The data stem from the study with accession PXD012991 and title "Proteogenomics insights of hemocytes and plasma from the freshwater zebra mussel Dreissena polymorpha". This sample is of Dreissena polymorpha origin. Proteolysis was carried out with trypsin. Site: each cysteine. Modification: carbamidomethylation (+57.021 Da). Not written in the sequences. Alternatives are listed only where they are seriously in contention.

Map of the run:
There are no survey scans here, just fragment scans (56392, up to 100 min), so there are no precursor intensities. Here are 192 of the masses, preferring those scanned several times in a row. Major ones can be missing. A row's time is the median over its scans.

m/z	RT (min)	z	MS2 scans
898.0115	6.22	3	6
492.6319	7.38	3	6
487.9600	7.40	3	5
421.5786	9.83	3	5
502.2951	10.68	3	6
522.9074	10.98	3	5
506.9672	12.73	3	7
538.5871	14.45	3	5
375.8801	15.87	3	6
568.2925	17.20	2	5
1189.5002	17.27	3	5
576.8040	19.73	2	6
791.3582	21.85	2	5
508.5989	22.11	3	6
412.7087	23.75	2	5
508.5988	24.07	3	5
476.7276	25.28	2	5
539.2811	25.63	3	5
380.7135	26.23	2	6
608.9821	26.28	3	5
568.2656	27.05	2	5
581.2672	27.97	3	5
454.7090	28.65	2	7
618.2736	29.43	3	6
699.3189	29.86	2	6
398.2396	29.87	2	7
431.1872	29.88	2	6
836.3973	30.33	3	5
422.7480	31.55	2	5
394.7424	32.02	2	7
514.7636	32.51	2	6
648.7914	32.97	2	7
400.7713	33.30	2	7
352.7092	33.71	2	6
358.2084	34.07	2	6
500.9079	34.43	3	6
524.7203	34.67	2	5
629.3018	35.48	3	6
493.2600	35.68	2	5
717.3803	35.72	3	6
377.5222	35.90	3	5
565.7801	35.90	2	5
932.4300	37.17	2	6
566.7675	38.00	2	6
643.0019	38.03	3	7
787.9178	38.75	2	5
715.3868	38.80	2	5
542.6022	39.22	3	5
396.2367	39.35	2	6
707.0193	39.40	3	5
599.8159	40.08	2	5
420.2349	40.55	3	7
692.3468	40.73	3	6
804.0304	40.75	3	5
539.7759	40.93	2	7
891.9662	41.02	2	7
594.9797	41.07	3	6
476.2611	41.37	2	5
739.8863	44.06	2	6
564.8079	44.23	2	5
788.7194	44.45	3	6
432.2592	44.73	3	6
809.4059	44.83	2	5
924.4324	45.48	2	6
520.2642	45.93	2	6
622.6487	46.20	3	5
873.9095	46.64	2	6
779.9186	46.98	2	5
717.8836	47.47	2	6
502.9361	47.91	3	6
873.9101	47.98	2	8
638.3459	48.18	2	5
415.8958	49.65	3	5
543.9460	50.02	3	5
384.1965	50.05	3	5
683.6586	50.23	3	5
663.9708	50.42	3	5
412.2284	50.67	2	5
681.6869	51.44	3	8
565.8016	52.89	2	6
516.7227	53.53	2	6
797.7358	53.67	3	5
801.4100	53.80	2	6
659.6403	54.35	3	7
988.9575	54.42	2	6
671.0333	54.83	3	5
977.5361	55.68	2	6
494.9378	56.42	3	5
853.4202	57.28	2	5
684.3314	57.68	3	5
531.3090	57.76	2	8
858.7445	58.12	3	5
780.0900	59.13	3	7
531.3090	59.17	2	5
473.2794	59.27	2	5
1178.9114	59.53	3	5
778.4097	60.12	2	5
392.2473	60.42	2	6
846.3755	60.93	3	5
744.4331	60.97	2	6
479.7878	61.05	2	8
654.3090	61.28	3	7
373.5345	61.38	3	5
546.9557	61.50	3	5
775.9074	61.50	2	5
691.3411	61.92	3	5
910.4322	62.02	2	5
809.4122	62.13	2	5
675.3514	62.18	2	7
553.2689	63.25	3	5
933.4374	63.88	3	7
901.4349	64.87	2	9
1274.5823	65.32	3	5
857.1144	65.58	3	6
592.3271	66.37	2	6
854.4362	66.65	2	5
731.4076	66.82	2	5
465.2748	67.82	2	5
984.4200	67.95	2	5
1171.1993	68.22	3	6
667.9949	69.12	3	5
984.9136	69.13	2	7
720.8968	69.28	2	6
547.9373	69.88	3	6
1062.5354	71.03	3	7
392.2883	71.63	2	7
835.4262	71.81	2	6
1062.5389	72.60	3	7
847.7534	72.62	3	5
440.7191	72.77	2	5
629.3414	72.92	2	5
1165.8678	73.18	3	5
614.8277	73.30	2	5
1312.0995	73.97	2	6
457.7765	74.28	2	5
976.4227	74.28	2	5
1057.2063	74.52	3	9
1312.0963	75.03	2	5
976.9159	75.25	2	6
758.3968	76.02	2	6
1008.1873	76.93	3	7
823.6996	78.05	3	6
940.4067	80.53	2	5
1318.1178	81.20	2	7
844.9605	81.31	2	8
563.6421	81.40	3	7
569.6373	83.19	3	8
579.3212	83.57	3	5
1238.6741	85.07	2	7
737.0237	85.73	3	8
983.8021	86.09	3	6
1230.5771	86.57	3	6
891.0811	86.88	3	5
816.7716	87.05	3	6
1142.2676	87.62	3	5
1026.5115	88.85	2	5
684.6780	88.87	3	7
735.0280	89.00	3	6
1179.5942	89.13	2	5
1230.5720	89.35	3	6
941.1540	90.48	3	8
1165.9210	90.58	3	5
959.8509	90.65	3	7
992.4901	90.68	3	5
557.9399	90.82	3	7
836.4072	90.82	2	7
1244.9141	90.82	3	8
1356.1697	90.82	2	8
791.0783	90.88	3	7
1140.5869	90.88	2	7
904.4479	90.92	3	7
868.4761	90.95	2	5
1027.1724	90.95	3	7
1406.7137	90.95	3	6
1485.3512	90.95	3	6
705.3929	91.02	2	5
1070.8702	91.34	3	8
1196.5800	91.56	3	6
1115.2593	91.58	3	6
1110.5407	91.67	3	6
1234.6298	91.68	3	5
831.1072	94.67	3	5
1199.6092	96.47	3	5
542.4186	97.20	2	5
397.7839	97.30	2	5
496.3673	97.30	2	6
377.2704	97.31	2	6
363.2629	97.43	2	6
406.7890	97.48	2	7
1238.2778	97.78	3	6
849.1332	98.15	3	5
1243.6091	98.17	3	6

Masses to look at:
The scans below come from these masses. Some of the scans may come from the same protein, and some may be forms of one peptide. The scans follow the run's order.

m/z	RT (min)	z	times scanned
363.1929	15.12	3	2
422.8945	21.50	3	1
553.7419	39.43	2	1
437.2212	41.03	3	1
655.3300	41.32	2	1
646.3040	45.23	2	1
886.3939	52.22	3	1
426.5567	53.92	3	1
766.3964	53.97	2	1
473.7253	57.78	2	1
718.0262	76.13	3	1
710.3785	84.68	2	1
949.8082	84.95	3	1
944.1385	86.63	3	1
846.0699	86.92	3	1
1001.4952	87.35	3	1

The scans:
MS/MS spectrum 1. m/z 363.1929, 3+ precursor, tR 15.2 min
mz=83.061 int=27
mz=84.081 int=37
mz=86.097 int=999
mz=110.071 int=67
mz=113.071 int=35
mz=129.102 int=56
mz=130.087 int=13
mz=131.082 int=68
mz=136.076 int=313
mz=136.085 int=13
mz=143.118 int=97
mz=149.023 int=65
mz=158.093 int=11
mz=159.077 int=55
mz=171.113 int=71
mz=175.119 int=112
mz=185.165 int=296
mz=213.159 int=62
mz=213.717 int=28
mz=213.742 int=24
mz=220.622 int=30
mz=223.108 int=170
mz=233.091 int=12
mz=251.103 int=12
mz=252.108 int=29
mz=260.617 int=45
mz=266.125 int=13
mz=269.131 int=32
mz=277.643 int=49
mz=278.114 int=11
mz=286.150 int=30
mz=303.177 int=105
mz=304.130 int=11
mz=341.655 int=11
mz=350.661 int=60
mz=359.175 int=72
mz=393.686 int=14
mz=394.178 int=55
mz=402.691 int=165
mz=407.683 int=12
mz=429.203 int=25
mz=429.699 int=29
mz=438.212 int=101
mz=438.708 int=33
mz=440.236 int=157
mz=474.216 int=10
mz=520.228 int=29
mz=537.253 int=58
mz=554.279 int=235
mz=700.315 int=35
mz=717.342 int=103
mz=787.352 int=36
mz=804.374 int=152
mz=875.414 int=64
What it could be: {"IVASYNHQR": "firm"}
Ion assignments: 175.119 (y1), 303.177 (y2), 440.236 (y3), 220.622 (y3²⁺), 554.279 (y4), 277.643 (y4²⁺), 717.342 (y5), 359.175 (y5²⁺), 804.374 (y6), 402.691 (y6²⁺), 875.414 (y7), 438.212 (y7²⁺), 213.159 (b2), 158.093 (y1-NH3), 286.150 (y2-NH3), 537.253 (y4-NH3), 269.131 (y4-NH3²⁺), 700.315 (y5-NH3), 350.661 (y5-NH3²⁺), 787.352 (y6-NH3), 393.686 (y6-H2O²⁺), 394.178 (y6-NH3²⁺), 429.203 (y7-H2O²⁺), 429.699 (y7-NH3²⁺), 185.165 (a2), 131.082 (internal AS-CO), 143.118 (internal VA-CO), 159.077 (internal AS), 171.113 (internal VA), 223.108 (internal SY-CO), 233.091 (internal SY-H2O), 251.103 (internal SY), 252.108 (internal NH), 266.125 (internal HQ), 278.114 (internal YN), 86.097 (imm(L/I)), 110.071 (imm(H)), 136.076 (imm(Y))

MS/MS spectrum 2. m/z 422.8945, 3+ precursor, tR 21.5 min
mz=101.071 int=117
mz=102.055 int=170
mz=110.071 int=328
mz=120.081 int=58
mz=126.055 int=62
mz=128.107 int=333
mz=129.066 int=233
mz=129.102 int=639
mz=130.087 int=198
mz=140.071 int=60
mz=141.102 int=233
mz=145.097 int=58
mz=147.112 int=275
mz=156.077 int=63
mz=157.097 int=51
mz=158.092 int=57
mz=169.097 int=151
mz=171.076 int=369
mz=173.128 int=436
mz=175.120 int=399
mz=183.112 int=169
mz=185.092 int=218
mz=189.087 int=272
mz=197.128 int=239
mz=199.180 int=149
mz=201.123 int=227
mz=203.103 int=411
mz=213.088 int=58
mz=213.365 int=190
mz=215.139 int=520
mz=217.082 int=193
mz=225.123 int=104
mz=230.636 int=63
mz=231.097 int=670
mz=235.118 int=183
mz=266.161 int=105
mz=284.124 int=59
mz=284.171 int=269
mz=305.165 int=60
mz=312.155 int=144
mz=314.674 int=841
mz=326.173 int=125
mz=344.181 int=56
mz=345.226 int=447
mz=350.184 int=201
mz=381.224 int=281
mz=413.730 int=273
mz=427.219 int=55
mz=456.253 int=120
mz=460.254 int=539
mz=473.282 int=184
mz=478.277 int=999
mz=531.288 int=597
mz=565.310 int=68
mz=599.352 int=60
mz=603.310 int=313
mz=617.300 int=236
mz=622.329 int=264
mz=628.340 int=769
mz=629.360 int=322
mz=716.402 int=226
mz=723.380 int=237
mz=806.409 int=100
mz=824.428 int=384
What it could be: {"VTEITTGSPPHK": "firm"}
Ion assignments: 147.112 (y1), 284.171 (y2), 381.224 (y3), 478.277 (y4), 565.310 (y5), 622.329 (y6), 723.380 (y7), 824.428 (y8), 201.123 (b2), 129.102 (y1-H2O), 130.087 (y1-NH3), 266.161 (y2-H2O), 806.409 (y8-H2O), 460.254 (y9-H2O²⁺), 183.112 (b2-H2O), 312.155 (b3-H2O), 173.128 (a2), 326.173 (internal TEI-H2O), 344.181 (internal TEI), 102.055 (imm(E)), 110.071 (imm(H))

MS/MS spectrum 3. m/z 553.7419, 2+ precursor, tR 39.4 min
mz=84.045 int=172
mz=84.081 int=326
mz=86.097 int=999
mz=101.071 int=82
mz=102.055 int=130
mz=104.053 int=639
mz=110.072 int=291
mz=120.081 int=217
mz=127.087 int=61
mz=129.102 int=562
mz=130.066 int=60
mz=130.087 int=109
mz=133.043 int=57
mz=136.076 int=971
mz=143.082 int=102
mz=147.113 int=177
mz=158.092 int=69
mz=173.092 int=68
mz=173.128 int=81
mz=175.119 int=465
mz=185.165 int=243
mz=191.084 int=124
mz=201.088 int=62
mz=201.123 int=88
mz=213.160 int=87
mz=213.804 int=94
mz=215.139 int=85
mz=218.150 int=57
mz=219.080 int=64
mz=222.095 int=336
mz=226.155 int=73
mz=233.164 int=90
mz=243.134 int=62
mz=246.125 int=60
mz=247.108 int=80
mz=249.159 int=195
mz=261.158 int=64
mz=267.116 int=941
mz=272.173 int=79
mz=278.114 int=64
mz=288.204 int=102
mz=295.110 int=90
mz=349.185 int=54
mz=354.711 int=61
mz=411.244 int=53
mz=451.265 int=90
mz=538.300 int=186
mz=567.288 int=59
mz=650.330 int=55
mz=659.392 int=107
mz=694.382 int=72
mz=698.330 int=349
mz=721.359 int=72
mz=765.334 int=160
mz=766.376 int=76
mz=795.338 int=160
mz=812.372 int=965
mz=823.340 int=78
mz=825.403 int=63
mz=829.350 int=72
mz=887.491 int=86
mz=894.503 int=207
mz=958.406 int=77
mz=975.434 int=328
What it could be: {"MYNCSYLR": "firm"}
Ion assignments: 175.119 (y1), 288.204 (y2), 451.265 (y3), 538.300 (y4), 698.330 (y5), 812.372 (y6), 975.434 (y7), 295.110 (b2), 158.092 (y1-NH3), 795.338 (y6-NH3), 958.406 (y7-NH3), 267.116 (a2), 278.114 (internal YN), 86.097 (imm(L/I)), 104.053 (imm(M)), 133.043 (imm(C(cam))), 136.076 (imm(Y))

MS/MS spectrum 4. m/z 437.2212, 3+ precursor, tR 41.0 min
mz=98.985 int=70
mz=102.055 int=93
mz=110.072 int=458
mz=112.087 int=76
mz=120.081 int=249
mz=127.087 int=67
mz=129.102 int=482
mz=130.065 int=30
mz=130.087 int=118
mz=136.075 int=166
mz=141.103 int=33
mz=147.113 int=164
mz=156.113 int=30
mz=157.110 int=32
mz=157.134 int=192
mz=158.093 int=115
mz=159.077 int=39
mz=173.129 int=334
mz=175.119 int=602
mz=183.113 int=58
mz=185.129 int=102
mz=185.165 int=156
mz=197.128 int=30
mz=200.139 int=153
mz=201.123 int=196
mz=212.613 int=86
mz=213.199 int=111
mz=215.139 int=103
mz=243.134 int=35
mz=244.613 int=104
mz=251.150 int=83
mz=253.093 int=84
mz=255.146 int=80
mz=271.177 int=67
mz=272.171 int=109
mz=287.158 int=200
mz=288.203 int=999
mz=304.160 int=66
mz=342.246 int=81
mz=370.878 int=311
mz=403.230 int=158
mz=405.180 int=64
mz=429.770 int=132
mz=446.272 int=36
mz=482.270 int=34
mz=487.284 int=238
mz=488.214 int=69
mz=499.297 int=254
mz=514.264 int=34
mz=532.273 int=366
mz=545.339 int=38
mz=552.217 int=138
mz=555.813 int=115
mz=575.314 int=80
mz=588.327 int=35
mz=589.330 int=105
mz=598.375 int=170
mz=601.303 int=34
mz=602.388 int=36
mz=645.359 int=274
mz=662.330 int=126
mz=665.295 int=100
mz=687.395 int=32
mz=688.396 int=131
What it could be: {"M[Oxidation]KEM[Oxidation]ILEDLR": "firm"}
Ion assignments: 175.119 (y1), 288.203 (y2), 403.230 (y3), 532.273 (y4), 645.359 (y5), 405.180 (b3), 552.217 (b4), 665.295 (b5), 157.110 (y1-H2O), 158.093 (y1-NH3), 271.177 (y2-NH3), 514.264 (y4-H2O), 488.214 (b4-CH4SO), 601.303 (b5-CH4SO), 102.055 (imm(E)), 112.087 (imm(R-NH3))

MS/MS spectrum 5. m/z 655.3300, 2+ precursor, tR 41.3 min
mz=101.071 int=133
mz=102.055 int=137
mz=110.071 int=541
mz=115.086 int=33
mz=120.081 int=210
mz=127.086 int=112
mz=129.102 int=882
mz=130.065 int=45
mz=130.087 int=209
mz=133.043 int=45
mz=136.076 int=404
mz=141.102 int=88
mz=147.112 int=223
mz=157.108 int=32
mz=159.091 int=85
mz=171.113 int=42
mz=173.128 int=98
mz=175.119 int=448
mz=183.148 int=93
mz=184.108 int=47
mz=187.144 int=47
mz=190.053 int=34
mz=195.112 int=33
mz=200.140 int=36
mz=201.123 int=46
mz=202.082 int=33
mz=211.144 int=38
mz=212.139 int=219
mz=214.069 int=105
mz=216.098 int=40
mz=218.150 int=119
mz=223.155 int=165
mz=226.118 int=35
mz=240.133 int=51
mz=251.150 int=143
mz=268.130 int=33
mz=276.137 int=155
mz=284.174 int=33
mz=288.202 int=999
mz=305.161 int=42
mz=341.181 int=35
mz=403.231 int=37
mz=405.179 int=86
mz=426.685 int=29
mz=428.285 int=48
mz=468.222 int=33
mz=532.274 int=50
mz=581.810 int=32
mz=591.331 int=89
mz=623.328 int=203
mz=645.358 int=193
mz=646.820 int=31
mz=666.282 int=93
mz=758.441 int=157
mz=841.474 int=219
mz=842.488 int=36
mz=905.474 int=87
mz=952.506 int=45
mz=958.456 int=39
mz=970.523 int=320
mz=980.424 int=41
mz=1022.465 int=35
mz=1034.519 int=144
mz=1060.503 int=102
The same neutral mass as scan 4, in a different charge state and at about the same time. Shared peaks include that scan's b3, y1, y2, y3, y4 and y5.
What it could be: {"M[Oxidation]KEM[Oxidation]ILEDLR": "firm"}
Ion assignments: 175.119 (y1), 288.202 (y2), 403.231 (y3), 532.274 (y4), 645.358 (y5), 758.441 (y6), 905.474 (y7), 1034.519 (y8), 581.810 (y9²⁺), 276.137 (b2), 405.179 (b3), 1022.465 (b8), 157.108 (y1-H2O), 841.474 (y7-CH4SO), 970.523 (y8-CH4SO), 212.139 (b2-CH4SO), 341.181 (b3-CH4SO), 958.456 (b8-CH4SO), 623.328 (precursor-CH4SO²⁺), 646.820 (precursor-NH3²⁺), 102.055 (imm(E))

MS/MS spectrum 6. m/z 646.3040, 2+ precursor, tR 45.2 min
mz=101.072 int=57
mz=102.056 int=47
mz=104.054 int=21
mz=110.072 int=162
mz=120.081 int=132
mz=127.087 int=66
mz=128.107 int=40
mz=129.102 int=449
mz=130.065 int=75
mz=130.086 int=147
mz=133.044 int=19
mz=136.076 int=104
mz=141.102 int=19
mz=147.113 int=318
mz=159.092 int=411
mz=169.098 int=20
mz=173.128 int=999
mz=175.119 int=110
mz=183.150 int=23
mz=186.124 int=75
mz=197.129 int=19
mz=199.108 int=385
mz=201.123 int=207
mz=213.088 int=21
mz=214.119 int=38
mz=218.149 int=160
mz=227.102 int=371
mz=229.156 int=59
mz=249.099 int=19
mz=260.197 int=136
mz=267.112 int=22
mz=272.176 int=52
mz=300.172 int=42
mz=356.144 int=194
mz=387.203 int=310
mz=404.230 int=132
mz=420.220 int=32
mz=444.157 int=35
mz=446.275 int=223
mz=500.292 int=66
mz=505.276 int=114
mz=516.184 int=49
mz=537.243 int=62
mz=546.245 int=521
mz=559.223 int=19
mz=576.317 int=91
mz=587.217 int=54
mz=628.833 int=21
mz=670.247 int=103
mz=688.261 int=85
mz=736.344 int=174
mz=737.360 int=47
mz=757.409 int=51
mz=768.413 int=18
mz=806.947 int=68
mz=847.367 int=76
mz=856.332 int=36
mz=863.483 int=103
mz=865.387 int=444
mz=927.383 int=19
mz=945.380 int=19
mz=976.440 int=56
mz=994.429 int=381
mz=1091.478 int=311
What it could be: {"SLPEECATWAK": "firm"}
Ion assignments: 147.113 (y1), 218.149 (y2), 404.230 (y3), 505.276 (y4), 576.317 (y5), 736.344 (y6), 865.387 (y7), 994.429 (y8), 1091.478 (y9), 546.245 (y9²⁺), 201.123 (b2), 129.102 (y1-H2O), 130.086 (y1-NH3), 387.203 (y3-NH3), 537.243 (y9-H2O²⁺), 173.128 (a2), 199.108 (internal PE-CO), 227.102 (internal PE), 356.144 (internal PEE), 587.217 (internal PEECA), 688.261 (internal PEECAT), 102.056 (imm(E)), 133.044 (imm(C(cam))), 159.092 (imm(W))

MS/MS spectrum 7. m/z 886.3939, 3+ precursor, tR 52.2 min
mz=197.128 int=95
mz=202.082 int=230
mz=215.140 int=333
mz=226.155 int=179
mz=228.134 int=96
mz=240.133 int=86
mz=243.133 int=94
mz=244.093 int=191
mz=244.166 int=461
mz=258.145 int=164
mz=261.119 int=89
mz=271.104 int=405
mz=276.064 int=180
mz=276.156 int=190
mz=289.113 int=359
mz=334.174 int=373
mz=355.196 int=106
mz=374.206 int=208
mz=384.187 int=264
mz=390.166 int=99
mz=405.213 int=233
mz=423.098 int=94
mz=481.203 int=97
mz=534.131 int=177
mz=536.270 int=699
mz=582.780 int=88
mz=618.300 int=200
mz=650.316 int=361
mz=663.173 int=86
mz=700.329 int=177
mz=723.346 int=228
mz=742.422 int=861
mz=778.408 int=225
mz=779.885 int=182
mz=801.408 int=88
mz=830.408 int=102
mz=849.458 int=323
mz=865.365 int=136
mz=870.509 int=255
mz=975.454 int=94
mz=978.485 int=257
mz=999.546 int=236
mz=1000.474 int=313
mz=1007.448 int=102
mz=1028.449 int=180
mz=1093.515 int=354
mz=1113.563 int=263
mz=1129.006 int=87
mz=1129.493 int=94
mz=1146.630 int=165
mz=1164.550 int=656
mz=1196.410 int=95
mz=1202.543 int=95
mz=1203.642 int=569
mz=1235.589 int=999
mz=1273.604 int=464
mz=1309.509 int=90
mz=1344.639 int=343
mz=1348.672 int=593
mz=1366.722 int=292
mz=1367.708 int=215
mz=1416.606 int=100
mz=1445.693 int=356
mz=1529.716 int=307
What it could be: {"SGGSLNEEM[Oxidation]CDIIAADEAKNPYEK": "firm"}
Ion assignments: 276.156 (y2), 536.270 (y4), 650.316 (y5), 778.408 (y6), 978.485 (y8), 1093.515 (y9), 1164.550 (y10), 582.780 (y10²⁺), 1235.589 (y11), 618.300 (y11²⁺), 1348.672 (y12), 202.082 (b3), 289.113 (b4), 1196.410 (b11), 1309.509 (b12), 258.145 (y2-H2O), 779.885 (y14-H2O²⁺), 271.104 (b4-H2O), 384.187 (b5-H2O), 261.119 (a4), 228.134 (internal LN), 244.093 (internal NE), 276.064 (internal CD), 390.166 (internal PYE), 423.098 (internal M[Oxidation]CD)
Apparently also in the isolation window: GIYAYGFEKPSAIQAR, charge 2, m/z 885.96; its peaks: 334.174 (b3), 405.213 (b4), 742.422 (y7), 870.509 (y8), 1146.630 (y10), 1203.642 (y11)

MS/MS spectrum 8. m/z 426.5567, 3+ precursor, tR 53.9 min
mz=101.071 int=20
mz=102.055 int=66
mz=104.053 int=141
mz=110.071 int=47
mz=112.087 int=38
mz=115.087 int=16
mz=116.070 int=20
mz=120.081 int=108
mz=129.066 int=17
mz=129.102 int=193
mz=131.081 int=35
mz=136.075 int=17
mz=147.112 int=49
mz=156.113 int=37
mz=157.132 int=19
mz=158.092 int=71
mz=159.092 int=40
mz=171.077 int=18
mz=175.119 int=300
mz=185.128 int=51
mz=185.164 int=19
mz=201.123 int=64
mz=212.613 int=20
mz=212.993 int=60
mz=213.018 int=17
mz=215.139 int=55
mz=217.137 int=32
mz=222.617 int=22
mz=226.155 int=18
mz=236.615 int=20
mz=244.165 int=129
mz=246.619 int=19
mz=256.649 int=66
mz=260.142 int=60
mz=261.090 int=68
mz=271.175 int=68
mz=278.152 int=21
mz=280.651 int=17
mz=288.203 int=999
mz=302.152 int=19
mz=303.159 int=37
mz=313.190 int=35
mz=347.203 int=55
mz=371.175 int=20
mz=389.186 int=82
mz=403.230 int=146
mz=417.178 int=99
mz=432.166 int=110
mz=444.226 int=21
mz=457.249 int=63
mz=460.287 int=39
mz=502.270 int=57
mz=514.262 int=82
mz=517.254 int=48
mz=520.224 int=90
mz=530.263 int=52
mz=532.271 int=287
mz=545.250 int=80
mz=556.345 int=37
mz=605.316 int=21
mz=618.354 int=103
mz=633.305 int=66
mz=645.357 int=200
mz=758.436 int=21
Against scan 4, the neutral mass is about 31.99 Da lighter. Shared peaks include scan 4's y1, y2, y3, y4 and y5. Shifted by that mass: scan 4's b4 to 520.224, b5 to 633.305.
What it could be: {"MKEMILEDLR": "firm"}
Ion assignments: 175.119 (y1), 288.203 (y2), 403.230 (y3), 532.271 (y4), 645.357 (y5), 758.436 (y6), 260.142 (b2), 389.186 (b3), 520.224 (b4), 633.305 (b5), 158.092 (y1-NH3), 271.175 (y2-NH3), 514.262 (y4-H2O), 371.175 (b3-H2O), 605.316 (a5), 261.090 (internal EM), 502.270 (internal KEMI), 102.055 (imm(E)), 104.053 (imm(M)), 112.087 (imm(R-NH3))

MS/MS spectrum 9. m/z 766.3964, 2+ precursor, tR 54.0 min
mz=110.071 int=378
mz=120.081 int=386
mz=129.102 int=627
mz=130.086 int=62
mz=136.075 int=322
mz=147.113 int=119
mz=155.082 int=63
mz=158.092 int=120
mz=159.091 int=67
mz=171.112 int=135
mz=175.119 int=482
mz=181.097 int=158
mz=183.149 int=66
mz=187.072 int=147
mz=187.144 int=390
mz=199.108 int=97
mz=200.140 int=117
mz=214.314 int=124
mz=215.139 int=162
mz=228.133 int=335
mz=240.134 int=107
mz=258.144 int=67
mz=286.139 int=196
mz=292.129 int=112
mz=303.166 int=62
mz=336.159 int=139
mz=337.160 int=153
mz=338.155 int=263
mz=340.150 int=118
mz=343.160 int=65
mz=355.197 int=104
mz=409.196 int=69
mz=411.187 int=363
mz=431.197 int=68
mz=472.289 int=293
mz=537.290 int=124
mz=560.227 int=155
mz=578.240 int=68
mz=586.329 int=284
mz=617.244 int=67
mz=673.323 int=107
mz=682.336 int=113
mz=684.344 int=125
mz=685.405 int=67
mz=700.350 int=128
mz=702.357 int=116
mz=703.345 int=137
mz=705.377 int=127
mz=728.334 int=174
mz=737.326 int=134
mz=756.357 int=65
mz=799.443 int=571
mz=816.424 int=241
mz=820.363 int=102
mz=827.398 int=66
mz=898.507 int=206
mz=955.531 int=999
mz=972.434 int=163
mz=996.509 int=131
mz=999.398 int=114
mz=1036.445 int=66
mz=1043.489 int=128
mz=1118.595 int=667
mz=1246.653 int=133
What it could be: {"ADVQYGVNVNPISR": "firm"}
Ion assignments: 175.119 (y1), 472.289 (y4), 586.329 (y5), 685.405 (y6), 799.443 (y7), 898.507 (y8), 955.531 (y9), 1118.595 (y10), 1246.653 (y11), 187.072 (b2), 286.139 (b3), 158.092 (y1-NH3), 1043.489 (b10-NH3), 258.144 (a3), 343.160 (internal DVQ), 136.075 (imm(Y))

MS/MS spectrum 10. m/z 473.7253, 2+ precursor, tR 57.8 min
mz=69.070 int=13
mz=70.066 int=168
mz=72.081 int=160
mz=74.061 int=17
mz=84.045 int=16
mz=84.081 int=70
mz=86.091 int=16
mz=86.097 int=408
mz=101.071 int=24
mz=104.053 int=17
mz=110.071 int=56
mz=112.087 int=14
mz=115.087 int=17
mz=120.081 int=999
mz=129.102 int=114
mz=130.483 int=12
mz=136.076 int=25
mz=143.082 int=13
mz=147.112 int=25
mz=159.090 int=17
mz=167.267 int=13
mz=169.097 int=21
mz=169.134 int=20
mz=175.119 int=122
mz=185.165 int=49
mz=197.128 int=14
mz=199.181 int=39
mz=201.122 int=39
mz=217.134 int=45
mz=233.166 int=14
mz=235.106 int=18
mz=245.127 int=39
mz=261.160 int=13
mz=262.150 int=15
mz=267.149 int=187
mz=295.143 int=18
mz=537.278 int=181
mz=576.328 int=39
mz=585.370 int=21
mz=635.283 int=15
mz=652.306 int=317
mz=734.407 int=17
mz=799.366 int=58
What it could be: {"FFDFQSR": "good"}
Ion assignments: 175.119 (y1), 262.150 (y2), 537.278 (y4), 652.306 (y5), 799.366 (y6), 295.143 (b2), 245.127 (y2-NH3), 635.283 (y5-NH3), 267.149 (a2), 84.045 (imm(Q-NH3)), 101.071 (imm(Q)), 112.087 (imm(R-NH3)), 120.081 (imm(F))

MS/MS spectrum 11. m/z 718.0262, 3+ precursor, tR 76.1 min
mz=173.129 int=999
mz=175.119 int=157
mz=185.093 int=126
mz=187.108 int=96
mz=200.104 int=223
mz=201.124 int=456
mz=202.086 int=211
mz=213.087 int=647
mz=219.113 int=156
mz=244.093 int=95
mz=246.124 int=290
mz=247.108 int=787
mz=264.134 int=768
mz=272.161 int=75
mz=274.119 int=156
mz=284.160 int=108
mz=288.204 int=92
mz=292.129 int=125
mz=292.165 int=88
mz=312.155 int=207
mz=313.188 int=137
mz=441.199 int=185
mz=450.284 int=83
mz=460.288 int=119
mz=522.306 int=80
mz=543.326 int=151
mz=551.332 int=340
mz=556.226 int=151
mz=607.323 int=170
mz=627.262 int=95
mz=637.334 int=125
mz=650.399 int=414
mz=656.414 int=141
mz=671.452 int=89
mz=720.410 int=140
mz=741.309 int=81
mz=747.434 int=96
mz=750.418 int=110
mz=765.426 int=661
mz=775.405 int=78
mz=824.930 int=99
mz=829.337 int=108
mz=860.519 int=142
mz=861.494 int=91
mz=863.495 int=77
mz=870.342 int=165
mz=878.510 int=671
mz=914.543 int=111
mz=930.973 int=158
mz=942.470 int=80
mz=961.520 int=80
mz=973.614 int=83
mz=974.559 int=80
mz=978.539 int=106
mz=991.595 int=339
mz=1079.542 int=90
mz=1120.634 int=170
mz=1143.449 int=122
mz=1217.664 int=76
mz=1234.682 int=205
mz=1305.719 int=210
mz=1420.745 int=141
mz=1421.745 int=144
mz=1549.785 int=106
What it could be: {"QYPDVEDANELLDVTFRK": "firm"}
Ion assignments: 450.284 (y3), 551.332 (y4), 650.399 (y5), 765.426 (y6), 878.510 (y7), 991.595 (y8), 1120.634 (y9), 1234.682 (y10), 1305.719 (y11), 1420.745 (y12), 1549.785 (y13), 775.405 (y13²⁺), 824.930 (y14²⁺), 930.973 (y16²⁺), 292.129 (b2), 974.559 (y8-NH3), 1217.664 (y10-NH3), 274.119 (b2-H2O), 829.337 (b7-H2O), 1143.449 (b10-H2O), 264.134 (a2), 173.129 (internal VT-CO), 185.093 (internal PD-CO), 201.124 (internal VT), 213.087 (internal PD), 244.093 (internal NE), 312.155 (internal PDV), 441.199 (internal PDVE), 556.226 (internal PDVED), 627.262 (internal PDVEDA), 1421.745 (y12 isotope)

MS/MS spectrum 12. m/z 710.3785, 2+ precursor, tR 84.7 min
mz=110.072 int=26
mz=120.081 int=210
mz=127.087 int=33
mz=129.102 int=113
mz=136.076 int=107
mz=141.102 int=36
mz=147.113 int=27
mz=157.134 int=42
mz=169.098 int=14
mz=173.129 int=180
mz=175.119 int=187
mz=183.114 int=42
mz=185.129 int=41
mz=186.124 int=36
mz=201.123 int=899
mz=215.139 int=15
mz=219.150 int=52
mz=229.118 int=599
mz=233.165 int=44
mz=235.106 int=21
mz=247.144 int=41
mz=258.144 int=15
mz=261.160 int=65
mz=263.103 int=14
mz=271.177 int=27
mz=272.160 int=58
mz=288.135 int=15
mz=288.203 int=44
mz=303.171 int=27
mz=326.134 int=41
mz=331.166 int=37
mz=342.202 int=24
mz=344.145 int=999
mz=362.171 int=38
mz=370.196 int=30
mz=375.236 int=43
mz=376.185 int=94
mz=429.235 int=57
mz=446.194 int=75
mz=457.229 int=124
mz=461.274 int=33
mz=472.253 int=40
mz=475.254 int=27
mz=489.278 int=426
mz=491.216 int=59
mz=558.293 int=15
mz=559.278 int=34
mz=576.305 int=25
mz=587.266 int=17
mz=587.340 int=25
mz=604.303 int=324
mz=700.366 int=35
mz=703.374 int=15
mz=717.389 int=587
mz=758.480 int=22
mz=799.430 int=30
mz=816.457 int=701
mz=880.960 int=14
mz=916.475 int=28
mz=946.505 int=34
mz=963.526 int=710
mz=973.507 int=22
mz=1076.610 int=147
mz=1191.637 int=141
What it could be: {"DLDLFVLDNSIR": "firm"}
Ion assignments: 175.119 (y1), 288.203 (y2), 375.236 (y3), 489.278 (y4), 717.389 (y6), 963.526 (y8), 1076.610 (y9), 1191.637 (y10), 229.118 (b2), 344.145 (b3), 457.229 (b4), 604.303 (b5), 816.457 (b7), 271.177 (y2-NH3), 472.253 (y4-NH3), 700.366 (y6-NH3), 799.430 (y7-NH3), 946.505 (y8-NH3), 326.134 (b3-H2O), 201.123 (a2), 429.235 (a4), 576.305 (a5), 219.150 (internal FV-CO), 233.165 (internal LF-CO), 247.144 (internal FV), 261.160 (internal LF), 342.202 (internal LDL), 376.185 (internal DLF), 475.254 (internal DLFV), 120.081 (imm(F))

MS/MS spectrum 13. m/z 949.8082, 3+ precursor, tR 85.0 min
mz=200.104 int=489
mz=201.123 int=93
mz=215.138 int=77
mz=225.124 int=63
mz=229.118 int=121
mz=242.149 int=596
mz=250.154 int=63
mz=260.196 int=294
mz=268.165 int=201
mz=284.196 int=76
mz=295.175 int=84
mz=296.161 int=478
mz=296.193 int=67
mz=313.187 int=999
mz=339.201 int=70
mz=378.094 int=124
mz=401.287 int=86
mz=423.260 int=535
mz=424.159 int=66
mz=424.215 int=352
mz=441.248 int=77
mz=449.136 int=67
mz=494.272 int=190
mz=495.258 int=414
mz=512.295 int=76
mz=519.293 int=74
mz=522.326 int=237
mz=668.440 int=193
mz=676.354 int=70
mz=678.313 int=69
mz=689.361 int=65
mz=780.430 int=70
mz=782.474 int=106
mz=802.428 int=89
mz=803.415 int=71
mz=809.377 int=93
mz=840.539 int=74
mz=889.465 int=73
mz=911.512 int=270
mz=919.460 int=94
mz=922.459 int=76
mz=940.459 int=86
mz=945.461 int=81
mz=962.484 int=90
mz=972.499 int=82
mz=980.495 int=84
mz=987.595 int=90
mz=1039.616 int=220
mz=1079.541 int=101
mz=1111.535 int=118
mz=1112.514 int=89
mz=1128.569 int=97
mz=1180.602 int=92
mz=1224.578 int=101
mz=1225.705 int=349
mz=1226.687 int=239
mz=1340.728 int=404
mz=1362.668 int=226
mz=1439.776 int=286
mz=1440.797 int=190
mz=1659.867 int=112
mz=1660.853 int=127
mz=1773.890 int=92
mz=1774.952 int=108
What it could be: {"QALQAIDM[Oxidation]DANGYVDWKEFLVYLK selected as M+1": "good"}
Ion assignments: 260.196 (y2), 423.260 (y3), 522.326 (y4), 782.474 (y6), 911.512 (y7), 1039.616 (y8), 1225.705 (y9), 1340.728 (y10), 1439.776 (y11), 1659.867 (y13), 1773.890 (y14), 980.495 (y16²⁺), 1111.535 (y18²⁺), 200.104 (b2), 313.187 (b3), 441.248 (b4), 295.175 (b3-H2O), 296.161 (b3-NH3), 424.215 (b4-NH3), 494.272 (b5-H2O), 495.258 (b5-NH3), 201.123 (internal ID-CO), 229.118 (internal ID), 242.149 (internal LQ), 378.094 (internal DM[Oxidation]D), 449.136 (internal DM[Oxidation]DA)

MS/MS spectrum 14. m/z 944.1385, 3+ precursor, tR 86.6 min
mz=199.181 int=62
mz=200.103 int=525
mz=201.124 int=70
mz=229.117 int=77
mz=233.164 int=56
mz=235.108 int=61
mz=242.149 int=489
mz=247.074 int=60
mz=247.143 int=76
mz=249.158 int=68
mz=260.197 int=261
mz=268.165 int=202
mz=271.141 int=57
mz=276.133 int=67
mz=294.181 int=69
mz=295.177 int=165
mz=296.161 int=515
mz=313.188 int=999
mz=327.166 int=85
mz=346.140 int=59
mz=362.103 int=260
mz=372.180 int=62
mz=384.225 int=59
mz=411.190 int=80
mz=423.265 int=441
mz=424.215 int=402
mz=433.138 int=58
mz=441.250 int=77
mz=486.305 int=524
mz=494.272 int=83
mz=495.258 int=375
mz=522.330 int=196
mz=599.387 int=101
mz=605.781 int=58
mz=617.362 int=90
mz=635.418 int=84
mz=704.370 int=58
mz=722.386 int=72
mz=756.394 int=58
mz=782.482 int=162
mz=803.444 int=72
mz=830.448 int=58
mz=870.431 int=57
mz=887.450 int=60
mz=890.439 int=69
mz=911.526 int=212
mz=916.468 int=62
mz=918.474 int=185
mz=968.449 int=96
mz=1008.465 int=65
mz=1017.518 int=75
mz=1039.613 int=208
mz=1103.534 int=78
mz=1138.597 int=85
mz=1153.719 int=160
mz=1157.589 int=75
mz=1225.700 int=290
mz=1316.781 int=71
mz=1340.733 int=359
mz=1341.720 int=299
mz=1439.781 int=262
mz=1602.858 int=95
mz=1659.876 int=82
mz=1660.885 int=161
What it could be: {"QALQAIDMDANGYVDWKEFLVYLK": "firm"}
Ion assignments: 260.197 (y2), 423.265 (y3), 522.330 (y4), 635.418 (y5), 782.482 (y6), 911.526 (y7), 1039.613 (y8), 1225.700 (y9), 1340.733 (y10), 1439.781 (y11), 1602.858 (y12), 1659.876 (y13), 830.448 (y13²⁺), 1103.534 (y18²⁺), 200.103 (b2), 313.188 (b3), 441.250 (b4), 295.177 (b3-H2O), 296.161 (b3-NH3), 424.215 (b4-NH3), 494.272 (b5-H2O), 495.258 (b5-NH3), 722.386 (b7-H2O), 968.449 (b9-H2O), 201.124 (internal ID-CO), 229.117 (internal ID), 242.149 (internal LQ), 247.074 (internal DM), 362.103 (internal DMD), 384.225 (internal ALQA), 433.138 (internal DMDA), 1660.885 (y13 isotope)

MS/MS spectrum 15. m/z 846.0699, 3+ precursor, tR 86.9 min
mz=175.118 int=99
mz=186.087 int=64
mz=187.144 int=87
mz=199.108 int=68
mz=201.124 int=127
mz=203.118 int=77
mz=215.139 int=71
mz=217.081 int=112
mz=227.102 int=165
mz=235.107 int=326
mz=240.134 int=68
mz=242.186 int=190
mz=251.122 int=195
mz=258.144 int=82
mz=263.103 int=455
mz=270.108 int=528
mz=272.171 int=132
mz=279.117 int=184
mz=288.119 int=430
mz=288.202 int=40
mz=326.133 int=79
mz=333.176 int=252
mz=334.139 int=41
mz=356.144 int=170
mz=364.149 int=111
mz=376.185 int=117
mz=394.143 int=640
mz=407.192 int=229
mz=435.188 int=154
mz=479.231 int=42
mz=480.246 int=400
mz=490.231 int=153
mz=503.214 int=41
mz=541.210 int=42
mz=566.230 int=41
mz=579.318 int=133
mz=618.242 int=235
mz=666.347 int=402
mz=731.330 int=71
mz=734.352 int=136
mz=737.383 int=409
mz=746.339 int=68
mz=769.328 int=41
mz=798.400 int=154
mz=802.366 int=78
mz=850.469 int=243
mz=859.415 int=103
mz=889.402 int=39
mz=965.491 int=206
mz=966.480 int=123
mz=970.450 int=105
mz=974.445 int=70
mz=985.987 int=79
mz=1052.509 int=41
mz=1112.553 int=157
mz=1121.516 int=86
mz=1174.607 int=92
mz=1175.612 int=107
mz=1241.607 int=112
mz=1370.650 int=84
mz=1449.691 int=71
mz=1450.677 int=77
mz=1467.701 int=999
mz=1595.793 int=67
What it could be: {"ATDFMFDLKPEEFDLASVFGEK": "firm"}
Ion assignments: 333.176 (y3), 480.246 (y4), 579.318 (y5), 666.347 (y6), 737.383 (y7), 850.469 (y8), 965.491 (y9), 1112.553 (y10), 1241.607 (y11), 1370.650 (y12), 1467.701 (y13), 734.352 (y13²⁺), 1595.793 (y14), 798.400 (y14²⁺), 985.987 (y17²⁺), 288.119 (b3), 435.188 (b4), 566.230 (b5), 258.144 (y2-H2O), 1449.691 (y13-H2O), 1450.677 (y13-NH3), 270.108 (b3-H2O), 970.450 (b17-H2O²⁺), 407.192 (a4), 199.108 (internal PE-CO), 217.081 (internal TD), 227.102 (internal PE), 235.107 (internal DF-CO), 242.186 (internal LK), 251.122 (internal FM-CO), 263.103 (internal DF), 279.117 (internal FM), 334.139 (internal FGE), 356.144 (internal PEE), 364.149 (internal TDF), 376.185 (internal FDL), 394.143 (internal DFM), 503.214 (internal PEEF), 541.210 (internal DFMF), 618.242 (internal PEEFD)

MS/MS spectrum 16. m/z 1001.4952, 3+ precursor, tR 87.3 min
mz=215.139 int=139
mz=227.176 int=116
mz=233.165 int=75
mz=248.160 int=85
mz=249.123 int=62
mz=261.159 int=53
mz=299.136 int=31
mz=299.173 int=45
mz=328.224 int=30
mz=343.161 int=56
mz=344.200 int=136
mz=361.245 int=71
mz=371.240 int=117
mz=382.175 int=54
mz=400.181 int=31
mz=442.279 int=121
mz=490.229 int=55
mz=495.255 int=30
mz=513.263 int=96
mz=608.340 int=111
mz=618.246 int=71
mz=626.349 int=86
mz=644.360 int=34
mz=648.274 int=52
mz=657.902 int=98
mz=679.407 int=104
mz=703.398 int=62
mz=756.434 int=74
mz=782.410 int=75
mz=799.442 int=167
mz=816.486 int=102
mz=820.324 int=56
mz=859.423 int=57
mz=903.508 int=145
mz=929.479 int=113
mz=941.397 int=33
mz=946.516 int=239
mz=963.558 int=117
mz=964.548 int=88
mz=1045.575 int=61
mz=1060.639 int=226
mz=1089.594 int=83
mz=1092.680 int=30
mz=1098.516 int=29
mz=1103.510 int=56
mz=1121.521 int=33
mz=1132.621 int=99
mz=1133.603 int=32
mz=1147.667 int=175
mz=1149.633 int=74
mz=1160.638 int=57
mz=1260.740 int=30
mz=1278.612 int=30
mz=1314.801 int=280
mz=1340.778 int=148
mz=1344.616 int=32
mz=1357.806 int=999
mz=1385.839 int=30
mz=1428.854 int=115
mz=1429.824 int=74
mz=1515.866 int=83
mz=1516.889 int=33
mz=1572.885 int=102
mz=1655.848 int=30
What it could be: {"ATDFMFDLKPEEFDLASVFGEK[Carbamyl]APVR": "speculative"}
Ion assignments: 371.240 (y3), 442.279 (y4), 799.442 (y7), 946.516 (y8), 1045.575 (y9), 1132.621 (y10), 941.397 (b8), 782.410 (y7-NH3), 929.479 (y8-NH3)

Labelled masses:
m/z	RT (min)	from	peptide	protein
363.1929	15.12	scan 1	IVASYNHQR	EF-hand domain-containing protein (A0A9D4M6Z6)
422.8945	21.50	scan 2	VTEITTGSPPHK	EF-hand domain-containing protein (A0A9D4M6Z6)
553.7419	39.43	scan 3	MYNCSYLR	EF-hand domain-containing protein (A0A9D4M6Z6)
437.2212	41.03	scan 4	M[Oxidation]KEM[Oxidation]ILEDLR	EF-hand domain-containing protein (A0A9D4M6Z6)
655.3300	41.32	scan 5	M[Oxidation]KEM[Oxidation]ILEDLR	EF-hand domain-containing protein (A0A9D4M6Z6)
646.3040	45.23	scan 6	SLPEECATWAK	EF-hand domain-containing protein (A0A9D4M6Z6)
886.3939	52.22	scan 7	SGGSLNEEM[Oxidation]CDIIAADEAKNPYEK	EF-hand domain-containing protein (A0A9D4M6Z6)
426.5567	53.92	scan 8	MKEMILEDLR	EF-hand domain-containing protein (A0A9D4M6Z6)
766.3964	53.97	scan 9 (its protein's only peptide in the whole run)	ADVQYGVNVNPISR	DRBM domain-containing protein (A0A9D4BWM6) (rests on one peptide)
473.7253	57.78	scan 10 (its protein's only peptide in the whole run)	FFDFQSR	SH3 and PX domain-containing protein 2A (A0A9D3YVC5) (rests on one peptide)
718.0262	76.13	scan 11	QYPDVEDANELLDVTFRK	EF-hand domain-containing protein (A0A9D4M6Z6)
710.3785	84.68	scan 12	DLDLFVLDNSIR	EF-hand domain-containing protein (A0A9D4M6Z6)
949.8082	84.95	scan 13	QALQAIDM[Oxidation]DANGYVDWKEFLVYLK selected as M+1	EF-hand domain-containing protein (A0A9D4M6Z6)
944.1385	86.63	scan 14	QALQAIDMDANGYVDWKEFLVYLK	EF-hand domain-containing protein (A0A9D4M6Z6)
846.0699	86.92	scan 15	ATDFMFDLKPEEFDLASVFGEK	EF-hand domain-containing protein (A0A9D4M6Z6)
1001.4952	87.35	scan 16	ATDFMFDLKPEEFDLASVFGEK[Carbamyl]APVR (only a guess)	EF-hand domain-containing protein (A0A9D4M6Z6), if the peptide is right

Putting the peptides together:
- Scans 1, 2, 3, 4, 5, 6, 7, 8, 11, 12, 13, 14 and 15: 10 peptides of EF-hand domain-containing protein (DPMN_034142, A0A9D4M6Z6). These scans cover residues 29-40, 71-79, 219-229, 304-311, 317-328, 337-358, 394-403, 423-446, 495-518 and 523-540 of its 558 residues. Scan 16 may belong here too.